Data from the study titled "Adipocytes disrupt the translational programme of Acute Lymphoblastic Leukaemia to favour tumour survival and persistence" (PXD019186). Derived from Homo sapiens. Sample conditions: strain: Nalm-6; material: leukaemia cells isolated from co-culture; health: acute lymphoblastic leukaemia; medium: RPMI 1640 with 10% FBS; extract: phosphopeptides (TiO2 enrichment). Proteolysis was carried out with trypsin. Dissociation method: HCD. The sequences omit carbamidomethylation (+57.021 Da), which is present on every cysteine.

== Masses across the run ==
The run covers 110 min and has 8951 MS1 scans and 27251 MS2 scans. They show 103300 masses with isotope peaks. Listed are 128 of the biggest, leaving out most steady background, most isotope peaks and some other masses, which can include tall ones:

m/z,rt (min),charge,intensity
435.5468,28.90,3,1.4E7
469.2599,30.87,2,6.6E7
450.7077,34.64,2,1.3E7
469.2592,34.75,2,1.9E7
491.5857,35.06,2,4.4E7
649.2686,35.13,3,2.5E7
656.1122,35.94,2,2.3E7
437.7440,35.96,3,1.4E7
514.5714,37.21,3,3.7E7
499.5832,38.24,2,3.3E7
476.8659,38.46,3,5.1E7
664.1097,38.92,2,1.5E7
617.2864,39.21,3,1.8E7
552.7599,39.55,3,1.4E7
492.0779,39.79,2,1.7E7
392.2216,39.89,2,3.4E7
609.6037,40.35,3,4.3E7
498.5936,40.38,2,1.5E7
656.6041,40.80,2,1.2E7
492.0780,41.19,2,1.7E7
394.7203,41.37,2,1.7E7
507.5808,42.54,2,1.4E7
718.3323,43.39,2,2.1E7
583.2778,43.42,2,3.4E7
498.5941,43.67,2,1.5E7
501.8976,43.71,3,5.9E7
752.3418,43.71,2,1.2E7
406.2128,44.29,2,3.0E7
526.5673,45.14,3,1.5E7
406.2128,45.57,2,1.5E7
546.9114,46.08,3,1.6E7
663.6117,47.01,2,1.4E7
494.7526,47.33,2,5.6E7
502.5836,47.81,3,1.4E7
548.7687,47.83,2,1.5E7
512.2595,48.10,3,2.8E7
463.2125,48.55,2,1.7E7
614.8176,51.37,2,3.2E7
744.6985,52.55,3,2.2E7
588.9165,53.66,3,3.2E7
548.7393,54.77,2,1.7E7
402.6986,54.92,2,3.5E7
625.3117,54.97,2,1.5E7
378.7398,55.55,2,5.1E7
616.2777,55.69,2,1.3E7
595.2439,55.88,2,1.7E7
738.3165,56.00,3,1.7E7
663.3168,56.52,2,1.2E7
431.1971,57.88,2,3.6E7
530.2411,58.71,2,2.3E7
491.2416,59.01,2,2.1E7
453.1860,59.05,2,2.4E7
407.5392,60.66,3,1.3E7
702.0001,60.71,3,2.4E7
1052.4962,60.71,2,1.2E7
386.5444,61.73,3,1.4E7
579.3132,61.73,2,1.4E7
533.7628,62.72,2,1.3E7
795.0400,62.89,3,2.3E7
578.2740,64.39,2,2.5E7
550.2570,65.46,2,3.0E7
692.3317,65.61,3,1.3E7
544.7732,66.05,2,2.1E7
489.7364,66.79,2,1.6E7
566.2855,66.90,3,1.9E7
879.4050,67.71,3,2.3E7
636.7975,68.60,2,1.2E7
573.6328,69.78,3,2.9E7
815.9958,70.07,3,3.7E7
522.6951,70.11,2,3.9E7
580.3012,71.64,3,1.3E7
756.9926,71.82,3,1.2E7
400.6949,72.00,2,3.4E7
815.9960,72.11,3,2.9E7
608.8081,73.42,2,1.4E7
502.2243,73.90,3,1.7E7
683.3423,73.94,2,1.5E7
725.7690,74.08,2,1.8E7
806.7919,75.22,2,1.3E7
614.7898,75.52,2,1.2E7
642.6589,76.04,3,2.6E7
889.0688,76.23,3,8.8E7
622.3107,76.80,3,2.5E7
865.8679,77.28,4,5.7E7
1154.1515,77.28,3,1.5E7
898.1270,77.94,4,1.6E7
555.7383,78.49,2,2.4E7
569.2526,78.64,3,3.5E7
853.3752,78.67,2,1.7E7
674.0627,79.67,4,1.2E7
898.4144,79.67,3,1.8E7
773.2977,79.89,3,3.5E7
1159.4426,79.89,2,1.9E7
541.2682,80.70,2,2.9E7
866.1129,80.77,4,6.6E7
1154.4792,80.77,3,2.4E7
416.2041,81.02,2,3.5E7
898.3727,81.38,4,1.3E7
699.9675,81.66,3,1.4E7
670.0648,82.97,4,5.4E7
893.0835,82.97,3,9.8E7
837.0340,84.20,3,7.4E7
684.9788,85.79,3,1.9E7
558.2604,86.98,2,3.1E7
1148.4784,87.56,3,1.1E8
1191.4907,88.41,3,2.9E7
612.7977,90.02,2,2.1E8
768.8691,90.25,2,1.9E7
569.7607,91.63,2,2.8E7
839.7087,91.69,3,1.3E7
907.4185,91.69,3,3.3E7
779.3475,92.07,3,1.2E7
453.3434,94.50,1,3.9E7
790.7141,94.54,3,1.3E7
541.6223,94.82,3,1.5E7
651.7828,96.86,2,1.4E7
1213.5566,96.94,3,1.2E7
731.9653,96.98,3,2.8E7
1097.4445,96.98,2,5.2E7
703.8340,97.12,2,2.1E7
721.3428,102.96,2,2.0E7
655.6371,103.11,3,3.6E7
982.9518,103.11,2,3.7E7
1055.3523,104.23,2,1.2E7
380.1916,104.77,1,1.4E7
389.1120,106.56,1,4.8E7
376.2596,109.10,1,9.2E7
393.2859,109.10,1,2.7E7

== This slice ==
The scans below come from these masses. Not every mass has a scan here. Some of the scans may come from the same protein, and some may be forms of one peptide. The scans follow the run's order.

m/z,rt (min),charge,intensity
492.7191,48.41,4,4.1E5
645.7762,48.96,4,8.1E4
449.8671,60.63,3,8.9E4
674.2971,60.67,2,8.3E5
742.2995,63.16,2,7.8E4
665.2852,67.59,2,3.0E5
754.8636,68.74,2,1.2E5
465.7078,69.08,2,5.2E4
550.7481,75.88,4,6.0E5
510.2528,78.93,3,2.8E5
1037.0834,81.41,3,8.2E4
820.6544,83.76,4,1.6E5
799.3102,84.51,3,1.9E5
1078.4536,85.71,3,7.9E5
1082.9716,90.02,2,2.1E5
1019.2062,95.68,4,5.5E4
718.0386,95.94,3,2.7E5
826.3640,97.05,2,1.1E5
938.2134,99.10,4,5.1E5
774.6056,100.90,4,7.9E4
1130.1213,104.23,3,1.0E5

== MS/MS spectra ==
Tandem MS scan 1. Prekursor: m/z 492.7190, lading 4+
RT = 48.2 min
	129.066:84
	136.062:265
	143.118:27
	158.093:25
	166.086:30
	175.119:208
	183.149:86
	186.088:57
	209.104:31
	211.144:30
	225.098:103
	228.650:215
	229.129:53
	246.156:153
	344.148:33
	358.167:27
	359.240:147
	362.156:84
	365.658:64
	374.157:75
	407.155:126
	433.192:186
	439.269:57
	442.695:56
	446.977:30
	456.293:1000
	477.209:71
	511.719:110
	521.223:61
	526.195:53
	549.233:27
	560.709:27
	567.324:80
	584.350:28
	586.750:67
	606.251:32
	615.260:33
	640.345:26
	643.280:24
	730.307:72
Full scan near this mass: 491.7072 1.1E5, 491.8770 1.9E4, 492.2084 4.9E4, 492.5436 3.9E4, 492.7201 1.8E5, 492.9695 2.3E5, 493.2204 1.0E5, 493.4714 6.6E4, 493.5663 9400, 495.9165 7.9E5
Sequences that fit:
1) SHHAPMS[Phospho]PGSSGGGGQPLAR - firm, 98%
From: AT-rich interactive domain-containing protein 1A (ARID1A, O14497)
Explained peaks: {"y1-NH3": 158.093, "y1": 175.119, "int(PL-CO)": 183.149, "int(GQ)": 186.088, "int(HA)": 209.104, "int(PL)": 211.144, "b2": 225.098, "y4++": 228.650, "y2-NH3": 229.129, "y2": 246.156, "b3-H2O": 344.148, "y3": 359.240, "b3": 362.156, "b7-H3PO4++": 365.658, "b4": 433.192, "y4-NH3": 439.269, "b9-H3PO4++": 442.695, "y4": 456.293, "b10-H2O++": 526.195, "y5-NH3": 567.324, "y5": 584.350, "b13-H3PO4++": 586.750, "b14-H3PO4++": 615.260, "b6-H2O": 643.280, "b7-H3PO4": 730.307}

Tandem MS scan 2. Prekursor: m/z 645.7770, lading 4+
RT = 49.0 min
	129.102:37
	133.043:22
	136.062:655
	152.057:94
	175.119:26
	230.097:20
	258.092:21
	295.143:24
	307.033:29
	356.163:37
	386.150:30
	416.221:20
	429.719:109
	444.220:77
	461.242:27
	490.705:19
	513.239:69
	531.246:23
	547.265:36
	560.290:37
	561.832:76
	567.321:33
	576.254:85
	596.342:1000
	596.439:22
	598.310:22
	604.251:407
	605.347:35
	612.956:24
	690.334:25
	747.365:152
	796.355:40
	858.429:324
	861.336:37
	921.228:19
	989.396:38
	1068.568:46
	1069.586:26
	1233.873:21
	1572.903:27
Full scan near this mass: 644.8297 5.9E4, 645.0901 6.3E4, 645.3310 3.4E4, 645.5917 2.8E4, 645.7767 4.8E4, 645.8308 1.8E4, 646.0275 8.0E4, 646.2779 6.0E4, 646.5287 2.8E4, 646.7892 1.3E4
Sequences that fit:
1) RSEACPCQPDSGS[Phospho]PLPAEEEKR - fair, 70%
2) RSEACPCQPDS[Phospho]GSPLPAEEEKR - speculative, 20%
From: Protein scribble homolog (SCRIB, Q14160)
Explained peaks under the best match: {"imm. C(cam)": 133.043, "y1": 175.119, "b3-NH3": 356.163, "int(PCQ)": 386.150, "y7++": 429.719, "b4": 444.220, "y14+++": 531.246, "a5": 576.254, "b5": 604.251, "y5": 690.334, "y14-H3PO4++": 747.365, "y14++": 796.355, "y7": 858.429, "b7": 861.336, "b8": 989.396, "y9": 1068.568}

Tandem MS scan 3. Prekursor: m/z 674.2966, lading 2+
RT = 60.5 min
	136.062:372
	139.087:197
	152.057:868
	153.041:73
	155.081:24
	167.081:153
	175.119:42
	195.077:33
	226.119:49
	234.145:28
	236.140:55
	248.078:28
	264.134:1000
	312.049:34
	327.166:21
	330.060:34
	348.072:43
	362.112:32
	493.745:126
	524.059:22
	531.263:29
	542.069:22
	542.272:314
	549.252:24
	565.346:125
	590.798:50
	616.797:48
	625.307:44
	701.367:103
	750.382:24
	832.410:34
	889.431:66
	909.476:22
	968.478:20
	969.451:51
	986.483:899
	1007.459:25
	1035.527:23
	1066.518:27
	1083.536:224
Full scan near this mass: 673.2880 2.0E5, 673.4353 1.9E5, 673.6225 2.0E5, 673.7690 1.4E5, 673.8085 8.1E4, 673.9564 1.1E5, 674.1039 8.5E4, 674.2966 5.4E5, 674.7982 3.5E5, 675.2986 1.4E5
Sequences that fit:
1) S[Phospho]PPPGMGLNQNR - firm, 99%
From: Splicing factor, proline- and glutamine-rich (SFPQ, P23246)
Explained peaks: {"int(PG)": 155.081, "b2-H3PO4": 167.081, "y1": 175.119, "b3-H3PO4": 264.134, "b3": 362.112, "y9++": 493.745, "y4": 531.263, "y10++": 542.272, "b6-H3PO4": 549.252, "y11++": 590.798, "precursor-H3PO4++": 625.307, "y6": 701.367, "y7": 832.410, "y8": 889.431, "y9-NH3": 969.451, "y9": 986.483, "y10-NH3": 1066.518, "y10": 1083.536}

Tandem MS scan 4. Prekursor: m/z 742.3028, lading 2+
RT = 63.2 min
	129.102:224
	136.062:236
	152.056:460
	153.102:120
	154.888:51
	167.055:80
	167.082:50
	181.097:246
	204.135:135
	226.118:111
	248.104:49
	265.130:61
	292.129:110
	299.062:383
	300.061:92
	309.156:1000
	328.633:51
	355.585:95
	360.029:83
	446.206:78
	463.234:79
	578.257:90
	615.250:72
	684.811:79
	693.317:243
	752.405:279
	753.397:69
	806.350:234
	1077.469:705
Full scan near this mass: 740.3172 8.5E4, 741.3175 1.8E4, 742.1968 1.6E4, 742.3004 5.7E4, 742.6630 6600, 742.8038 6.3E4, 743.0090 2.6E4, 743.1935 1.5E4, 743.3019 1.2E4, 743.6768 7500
Sequences that fit:
1) T[Phospho]PQPSSPMDQMGK - firm, 99%
From: AT-rich interactive domain-containing protein 1A (ARID1A, O14497)
Explained peaks: {"y1-H2O": 129.102, "b2-H3PO4": 181.097, "y2": 204.135, "int(PQ)": 226.118, "b3-H3PO4": 309.156, "y4-NH3": 446.206, "y4": 463.234, "y5": 578.257, "precursor-H3PO4++": 693.317, "y7": 806.350, "y10": 1077.469}

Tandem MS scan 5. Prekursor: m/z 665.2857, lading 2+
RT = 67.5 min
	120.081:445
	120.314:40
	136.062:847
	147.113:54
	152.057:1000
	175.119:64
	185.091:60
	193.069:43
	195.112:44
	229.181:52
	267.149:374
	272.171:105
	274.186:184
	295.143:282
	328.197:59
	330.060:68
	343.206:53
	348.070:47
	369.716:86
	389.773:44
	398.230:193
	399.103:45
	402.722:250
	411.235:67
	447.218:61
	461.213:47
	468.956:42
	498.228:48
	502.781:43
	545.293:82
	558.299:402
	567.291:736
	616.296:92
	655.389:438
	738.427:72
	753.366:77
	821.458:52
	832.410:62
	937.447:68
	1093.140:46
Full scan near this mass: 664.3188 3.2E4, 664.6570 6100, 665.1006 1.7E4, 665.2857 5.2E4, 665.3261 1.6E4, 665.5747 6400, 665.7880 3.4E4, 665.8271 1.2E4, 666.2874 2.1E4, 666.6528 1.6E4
Sequences that fit:
1) FFTT[Phospho]PSKS[Phospho]VR - fair, 65%
2) FFT[Phospho]TPSKS[Phospho]VR - speculative, 15%
3) FFTT[Phospho]PS[Phospho]KSVR - speculative, 15%
From: Ribosomal L1 domain-containing protein 1 (RSL1D1, O76021)
Explained peaks under the best match: {"imm. F": 120.081, "y1": 175.119, "a2": 267.149, "y2": 274.186, "b2": 295.143, "y6-H3PO4++": 328.197, "y3-H3PO4": 343.206, "precursor-H3PO4++": 616.296, "y6-H3PO4": 655.389, "y6": 753.366, "y8-H3PO4": 937.447}

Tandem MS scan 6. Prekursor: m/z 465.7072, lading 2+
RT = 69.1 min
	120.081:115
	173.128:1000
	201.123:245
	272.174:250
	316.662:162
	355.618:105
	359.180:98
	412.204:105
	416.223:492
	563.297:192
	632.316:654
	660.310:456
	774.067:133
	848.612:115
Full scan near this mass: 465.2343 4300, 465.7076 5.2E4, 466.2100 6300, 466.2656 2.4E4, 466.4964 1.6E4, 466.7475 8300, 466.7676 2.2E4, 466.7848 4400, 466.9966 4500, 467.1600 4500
Sequences that fit:
1) SLS[Phospho]FSGPR - firm, 99%
From: Isoform 2 of NHS-like protein 1 (NHSL1, Q5SYE7-2) (or a close relative)
Explained peaks: {"imm. F": 120.081, "a2": 173.128, "b2": 201.123, "y2": 272.174, "y6-H3PO4++": 316.662, "y4": 416.223, "y5": 563.297, "y6-H3PO4": 632.316}

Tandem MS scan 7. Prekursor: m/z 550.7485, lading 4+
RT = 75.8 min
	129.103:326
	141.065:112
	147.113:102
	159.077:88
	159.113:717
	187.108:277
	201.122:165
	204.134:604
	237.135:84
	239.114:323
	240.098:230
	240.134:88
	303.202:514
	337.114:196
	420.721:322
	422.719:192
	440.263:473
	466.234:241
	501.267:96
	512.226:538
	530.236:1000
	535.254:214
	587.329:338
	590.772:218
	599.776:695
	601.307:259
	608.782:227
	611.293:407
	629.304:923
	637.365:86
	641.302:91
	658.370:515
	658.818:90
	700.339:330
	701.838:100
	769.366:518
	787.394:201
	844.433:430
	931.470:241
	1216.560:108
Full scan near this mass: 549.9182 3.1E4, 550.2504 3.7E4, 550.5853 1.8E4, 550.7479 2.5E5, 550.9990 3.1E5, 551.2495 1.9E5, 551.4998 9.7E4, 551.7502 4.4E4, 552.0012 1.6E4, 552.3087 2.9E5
Sequences that fit:
1) HTFSGVASVES[Phospho]SSGEAFHVGK - fair, 75%
2) HTFSGVASVESS[Phospho]SGEAFHVGK - speculative, 15%
3) HTFSGVAS[Phospho]VESSSGEAFHVGK - speculative, 5%
From: Alpha-2-HS-glycoprotein (AHSG, P12763, Bos taurus), a common contaminant
Explained peaks under the best match: {"y1-H2O": 129.103, "int(AS-H2O)": 141.065, "y1": 147.113, "int(AS)": 159.077, "y2-NH3": 187.108, "y2": 204.134, "int(HV)": 237.135, "b2": 239.114, "y3": 303.202, "y8++": 422.719, "y4": 440.263, "y9++": 466.234, "b5-H2O": 512.226, "b5": 530.236, "y5": 587.329, "a6": 601.307, "y12-H3PO4++": 608.782, "b6-H2O": 611.293, "b6": 629.304, "y6": 658.370, "b7": 700.339, "y14-H3PO4++": 701.838, "b8-H2O": 769.366, "y8": 844.433, "y9": 931.470, "y12-H3PO4": 1216.560}

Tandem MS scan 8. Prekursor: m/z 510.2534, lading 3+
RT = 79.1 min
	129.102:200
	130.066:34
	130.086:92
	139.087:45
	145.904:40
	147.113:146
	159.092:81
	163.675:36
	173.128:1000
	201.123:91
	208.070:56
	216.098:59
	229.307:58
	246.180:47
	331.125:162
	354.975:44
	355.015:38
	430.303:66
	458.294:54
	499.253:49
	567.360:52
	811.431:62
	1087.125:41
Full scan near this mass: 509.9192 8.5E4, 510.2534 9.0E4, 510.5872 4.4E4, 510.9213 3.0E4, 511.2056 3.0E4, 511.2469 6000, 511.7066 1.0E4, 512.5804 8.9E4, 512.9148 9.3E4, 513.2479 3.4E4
Sequences that fit:
1) SLTNDWEDHLAVK at M+1 - good, 90%
From: Heat shock protein HSP 90-beta (HSP90AB1, P08238) (or a close relative)
Explained peaks: {"y1-H2O": 129.102, "y1-NH3": 130.086, "y1": 147.113, "imm. W": 159.092, "a2": 173.128, "b2": 201.123, "int(TN)": 216.098, "y2": 246.180, "int(TND)": 331.125, "y4": 430.303, "y8++": 499.253, "y5": 567.360, "y7": 811.431}

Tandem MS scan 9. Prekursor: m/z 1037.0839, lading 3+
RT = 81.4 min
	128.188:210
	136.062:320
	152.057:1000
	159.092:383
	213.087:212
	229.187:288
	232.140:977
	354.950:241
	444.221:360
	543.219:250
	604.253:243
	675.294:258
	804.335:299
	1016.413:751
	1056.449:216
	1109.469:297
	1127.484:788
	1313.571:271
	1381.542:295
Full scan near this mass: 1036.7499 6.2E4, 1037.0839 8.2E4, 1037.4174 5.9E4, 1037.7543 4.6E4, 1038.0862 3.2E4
Sequences that fit:
1) ENATGHVESMAWTTPDPTS[Phospho]PDEACPDGR at M+1 - fair, 80%
2) ENATGHVESMAWTT[Phospho]PDPTSPDEACPDGR at M+1 - speculative, 5%
From: BLOC-3 complex member HPS4 (HPS4, Q9NQG7)
Explained peaks under the best match: {"imm. W": 159.092, "int(PD)": 213.087, "y2": 232.140, "y4": 444.221, "y10-H3PO4++": 543.219, "y5": 604.253, "y6": 675.294, "y7": 804.335, "y9": 1016.413, "b10": 1056.449, "b11-H2O": 1109.469, "b11": 1127.484, "b12": 1313.571, "b25++": 1381.542}

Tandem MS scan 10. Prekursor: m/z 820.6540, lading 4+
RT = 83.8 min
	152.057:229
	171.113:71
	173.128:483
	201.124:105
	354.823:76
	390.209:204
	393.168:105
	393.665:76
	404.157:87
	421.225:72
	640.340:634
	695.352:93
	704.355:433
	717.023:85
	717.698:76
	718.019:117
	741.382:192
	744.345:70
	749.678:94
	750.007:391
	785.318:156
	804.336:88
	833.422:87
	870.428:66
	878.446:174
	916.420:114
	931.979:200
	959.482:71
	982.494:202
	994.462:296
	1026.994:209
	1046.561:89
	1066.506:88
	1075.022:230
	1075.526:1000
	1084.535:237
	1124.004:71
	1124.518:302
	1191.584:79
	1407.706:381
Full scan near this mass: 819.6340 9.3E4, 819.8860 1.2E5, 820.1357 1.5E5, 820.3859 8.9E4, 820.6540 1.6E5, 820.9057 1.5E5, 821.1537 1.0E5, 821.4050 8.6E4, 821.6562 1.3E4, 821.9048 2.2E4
Sequences that fit:
1) SLS[Phospho]QGTQLPSHVTPTTGVPTMSLHTPPSPSR at M+1 - speculative, 25%
2) SLSQGTQLPS[Phospho]HVTPTTGVPTMSLHTPPSPSR at M+1 - speculative, 15%
3) SLSQGT[Phospho]QLPSHVTPTTGVPTMSLHTPPSPSR at M+1 - speculative, 10%
From: CCR4-NOT transcription complex subunit 2 (CNOT2, Q9NZN8), if the peptide is right
Explained peaks under the best match: {"a2": 173.128, "b2": 201.124, "y6": 640.340, "y13-H2O++": 695.352, "y13++": 704.355, "y7": 741.382, "y8": 878.446, "y18++": 931.979, "y19++": 982.494, "b20-NH3++": 1026.994, "y11-H2O": 1191.584, "y13": 1407.706}

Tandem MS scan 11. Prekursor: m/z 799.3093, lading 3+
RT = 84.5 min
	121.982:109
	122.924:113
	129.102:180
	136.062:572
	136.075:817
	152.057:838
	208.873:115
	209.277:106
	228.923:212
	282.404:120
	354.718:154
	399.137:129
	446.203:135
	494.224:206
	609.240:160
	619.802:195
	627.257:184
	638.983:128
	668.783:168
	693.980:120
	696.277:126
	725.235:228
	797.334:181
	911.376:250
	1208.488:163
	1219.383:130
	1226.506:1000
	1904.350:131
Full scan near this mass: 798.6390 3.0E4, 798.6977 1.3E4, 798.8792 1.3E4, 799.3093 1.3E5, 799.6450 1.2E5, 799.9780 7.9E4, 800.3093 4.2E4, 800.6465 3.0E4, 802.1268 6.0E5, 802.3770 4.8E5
Sequences that fit:
1) NSMT[Phospho]PNPGYQPSMNTSDMMGR - fair, 65%
2) NS[Phospho]MTPNPGYQPSMNTSDMMGR - speculative, 25%
From: AT-rich interactive domain-containing protein 1A (ARID1A, O14497)
Explained peaks under the best match: {"imm. Y": 136.075, "int(PGYQ)": 446.203, "y4": 494.224, "b6-H3PO4": 627.257, "y12-H2O++": 668.783, "y6": 696.277, "b6": 725.235, "y7": 797.334, "y8": 911.376, "y11-H2O": 1208.488, "y11": 1226.506}

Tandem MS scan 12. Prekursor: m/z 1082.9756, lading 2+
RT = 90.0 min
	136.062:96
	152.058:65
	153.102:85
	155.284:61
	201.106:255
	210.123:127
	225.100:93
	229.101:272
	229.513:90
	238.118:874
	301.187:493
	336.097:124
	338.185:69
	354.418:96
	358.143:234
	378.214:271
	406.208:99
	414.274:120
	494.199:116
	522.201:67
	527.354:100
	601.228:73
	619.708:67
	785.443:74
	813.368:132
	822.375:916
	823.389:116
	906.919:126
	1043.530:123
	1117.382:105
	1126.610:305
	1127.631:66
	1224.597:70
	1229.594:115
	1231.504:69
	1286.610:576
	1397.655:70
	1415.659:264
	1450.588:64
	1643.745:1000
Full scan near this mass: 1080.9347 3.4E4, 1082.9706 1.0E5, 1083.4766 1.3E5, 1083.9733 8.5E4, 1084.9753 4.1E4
Sequences that fit:
1) VSS[Phospho]PAPMEGGEEEEELLGPK - fair, 75%
2) VS[Phospho]SPAPMEGGEEEEELLGPK - speculative, 15%
From: AT-rich interactive domain-containing protein 1A (ARID1A, O14497)
Explained peaks under the best match: {"int(PM-CO)": 201.106, "int(PM)": 229.101, "y3": 301.187, "b3-H2O": 336.097, "int(PME)": 358.143, "y4": 414.274, "a5": 494.199, "b5": 522.201, "y5": 527.354, "b6-H2O": 601.228, "y7": 785.443, "y15-H2O++": 813.368, "y15++": 822.375, "y9": 1043.530, "y11": 1229.594, "y12": 1286.610, "y13-H2O": 1397.655, "y13": 1415.659, "y15": 1643.745}

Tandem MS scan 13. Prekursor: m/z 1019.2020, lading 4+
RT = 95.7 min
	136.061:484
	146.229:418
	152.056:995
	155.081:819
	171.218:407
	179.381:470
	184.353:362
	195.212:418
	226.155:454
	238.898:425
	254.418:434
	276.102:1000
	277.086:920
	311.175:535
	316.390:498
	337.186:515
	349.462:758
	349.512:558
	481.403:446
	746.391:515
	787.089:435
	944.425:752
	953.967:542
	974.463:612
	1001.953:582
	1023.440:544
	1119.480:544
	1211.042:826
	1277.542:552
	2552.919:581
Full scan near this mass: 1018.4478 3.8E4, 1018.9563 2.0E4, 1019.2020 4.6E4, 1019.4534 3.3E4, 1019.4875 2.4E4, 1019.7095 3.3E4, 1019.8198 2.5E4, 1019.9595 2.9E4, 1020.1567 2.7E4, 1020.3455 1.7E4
Sequences that fit:
1) EEEYEEEPYN[Deamidated]EPALPEEYSVPLFPFASQGANPWSK - speculative, 20%
2) EEEYEEEPYNEPALPEEYSVPLFPFASQGANPWSK at M+1 - speculative, 5%
From: Guanine nucleotide exchange protein SMCR8 (SMCR8, Q8TEV9), if the peptide is right
Explained peaks under the best match: {"y9": 974.463}

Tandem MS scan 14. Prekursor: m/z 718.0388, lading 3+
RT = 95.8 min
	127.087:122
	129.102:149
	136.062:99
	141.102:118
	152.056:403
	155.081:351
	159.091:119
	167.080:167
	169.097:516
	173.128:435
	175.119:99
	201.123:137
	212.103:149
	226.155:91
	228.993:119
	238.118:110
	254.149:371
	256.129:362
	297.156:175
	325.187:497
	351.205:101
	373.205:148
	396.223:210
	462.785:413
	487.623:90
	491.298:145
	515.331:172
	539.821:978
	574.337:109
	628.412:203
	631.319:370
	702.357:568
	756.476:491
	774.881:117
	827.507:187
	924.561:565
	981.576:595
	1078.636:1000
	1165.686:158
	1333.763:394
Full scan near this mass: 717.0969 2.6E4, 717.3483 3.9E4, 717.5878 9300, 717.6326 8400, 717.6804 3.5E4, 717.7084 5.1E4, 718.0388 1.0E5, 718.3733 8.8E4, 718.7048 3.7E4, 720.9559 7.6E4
Sequences that fit: unidentified

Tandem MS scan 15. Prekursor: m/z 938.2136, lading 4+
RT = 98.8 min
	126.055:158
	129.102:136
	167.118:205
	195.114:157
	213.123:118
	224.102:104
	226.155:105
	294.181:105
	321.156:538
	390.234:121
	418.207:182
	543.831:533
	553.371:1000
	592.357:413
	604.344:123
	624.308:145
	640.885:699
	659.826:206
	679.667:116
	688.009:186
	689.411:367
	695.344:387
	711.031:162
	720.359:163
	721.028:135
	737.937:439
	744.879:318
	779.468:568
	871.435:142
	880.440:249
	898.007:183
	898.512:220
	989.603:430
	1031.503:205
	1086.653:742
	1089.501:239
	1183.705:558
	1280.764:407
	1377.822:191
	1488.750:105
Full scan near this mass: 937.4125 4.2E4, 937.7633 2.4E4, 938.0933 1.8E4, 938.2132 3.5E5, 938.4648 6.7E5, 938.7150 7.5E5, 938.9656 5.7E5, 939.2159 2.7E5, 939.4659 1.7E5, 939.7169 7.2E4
Sequences that fit:
1) KPSKYPLCSADAAVSTT[Phospho]PPGS[Phospho]PPPPPPLPEPPVLK - fair, 65%
2) KPSKYPLCSADAAVS[Phospho]TTPPGS[Phospho]PPPPPPLPEPPVLK - speculative, 15%
3) KPSKYPLCSADAAVST[Phospho]TPPGS[Phospho]PPPPPPLPEPPVLK - speculative, 10%
From: Death-inducer obliterator 1 (DIDO1, Q9BTC0)
Explained peaks under the best match: {"y1-H2O": 129.102, "int(PP-CO)": 167.118, "int(PP)": 195.114, "b2": 226.155, "int(PPV)": 294.181, "y7++": 390.234, "y10++": 543.831, "y5": 553.371, "y11++": 592.357, "b5": 604.344, "b11++": 624.308, "y12++": 640.885, "b12++": 659.826, "y13++": 689.411, "b13++": 695.344, "y14++": 737.937, "b14++": 744.879, "y7": 779.468, "b17-H3PO4++": 880.440, "y18-H3PO4++": 898.007, "y18-H3PO4++ isotope": 898.512, "y9": 989.603, "y10": 1086.653, "b21-H3PO4++": 1089.501, "y11": 1183.705, "y12": 1280.764, "y13": 1377.822, "b14": 1488.750}

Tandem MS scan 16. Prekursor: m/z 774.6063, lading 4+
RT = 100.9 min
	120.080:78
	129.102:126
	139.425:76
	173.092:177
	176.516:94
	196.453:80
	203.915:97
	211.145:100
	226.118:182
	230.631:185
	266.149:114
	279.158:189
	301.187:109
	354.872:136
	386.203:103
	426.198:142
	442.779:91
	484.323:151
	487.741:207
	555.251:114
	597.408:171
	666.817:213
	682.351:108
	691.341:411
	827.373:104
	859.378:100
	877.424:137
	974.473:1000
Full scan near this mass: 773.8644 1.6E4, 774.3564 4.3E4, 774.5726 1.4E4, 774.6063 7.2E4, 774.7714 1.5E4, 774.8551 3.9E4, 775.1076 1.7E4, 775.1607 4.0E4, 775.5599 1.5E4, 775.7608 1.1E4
Sequences that fit:
1) S[Phospho]NSGLGGEVSGVMSKPNVDPQPWFQDGPK at M+1 - speculative, 30%
2) SNS[Phospho]GLGGEVSGVMSKPNVDPQPWFQDGPK at M+1 - speculative, 15%
3) SNSGLGGEVSGVMS[Phospho]KPNVDPQPWFQDGPK at M+1 - speculative, 5%
4) SNSGLGGEVS[Phospho]GVMSKPNVDPQPWFQDGPK at M+1 - speculative, 5%
From: LIM domain-containing protein 1 (LIMD1, Q9UGP4), if the peptide is right
Explained peaks under the best match: {"imm. F": 120.080, "y1-H2O": 129.102, "int(PQ)": 226.118, "y3": 301.187, "int(PNVD)": 426.198, "y8++": 487.741, "b7-H3PO4": 555.251, "y6": 691.341, "y7": 877.424, "y8": 974.473}

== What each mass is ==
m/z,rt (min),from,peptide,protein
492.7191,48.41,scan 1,SHHAPMS[Phospho]PGSSGGGGQPLAR,ARID1A
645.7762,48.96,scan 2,RSEACPCQPDSGS[Phospho]PLPAEEEKR (site uncertain),SCRIB
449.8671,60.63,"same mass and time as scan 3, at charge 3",S[Phospho]PPPGMGLNQNR,SFPQ
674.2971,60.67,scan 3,S[Phospho]PPPGMGLNQNR,SFPQ
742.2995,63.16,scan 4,T[Phospho]PQPSSPMDQMGK,ARID1A
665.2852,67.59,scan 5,FFTT[Phospho]PSKS[Phospho]VR (site uncertain),RSL1D1
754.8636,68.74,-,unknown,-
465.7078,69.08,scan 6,SLS[Phospho]FSGPR,NHSL1 (or a close relative)
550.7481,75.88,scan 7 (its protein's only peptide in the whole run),HTFSGVASVES[Phospho]SSGEAFHVGK (site uncertain),"AHSG of Bos taurus, a contaminant (rests on one peptide)"
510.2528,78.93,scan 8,SLTNDWEDHLAVK at M+1,HSP90AB1 (or a close relative)
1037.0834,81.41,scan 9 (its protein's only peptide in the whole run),ENATGHVESMAWTTPDPTS[Phospho]PDEACPDGR at M+1 (site uncertain),HPS4 (rests on one peptide)
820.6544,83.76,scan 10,SLS[Phospho]QGTQLPSHVTPTTGVPTMSLHTPPSPSR at M+1 (only a guess),"CNOT2, if the peptide is right"
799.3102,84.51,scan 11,NSMT[Phospho]PNPGYQPSMNTSDMMGR (site uncertain),ARID1A
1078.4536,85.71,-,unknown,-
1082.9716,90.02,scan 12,VSS[Phospho]PAPMEGGEEEEELLGPK (site uncertain),ARID1A
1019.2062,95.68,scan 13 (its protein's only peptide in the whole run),EEEYEEEPYN[Deamidated]EPALPEEYSVPLFPFASQGANPWSK (only a guess),"SMCR8, if the peptide is right (rests on one peptide)"
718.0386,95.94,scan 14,unknown,-
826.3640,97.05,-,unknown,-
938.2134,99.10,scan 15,KPSKYPLCSADAAVSTT[Phospho]PPGS[Phospho]PPPPPPLPEPPVLK (site uncertain),DIDO1
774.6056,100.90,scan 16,S[Phospho]NSGLGGEVSGVMSKPNVDPQPWFQDGPK at M+1 (only a guess),"LIMD1, if the peptide is right"
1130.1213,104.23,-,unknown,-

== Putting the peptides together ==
- Scans 1, 4, 11 and 12: 4 peptides of AT-rich interactive domain-containing protein 1A (ARID1A, O14497). These scans cover residues 357-389, 1203-1223 and 1753-1772 of its 2285 residues.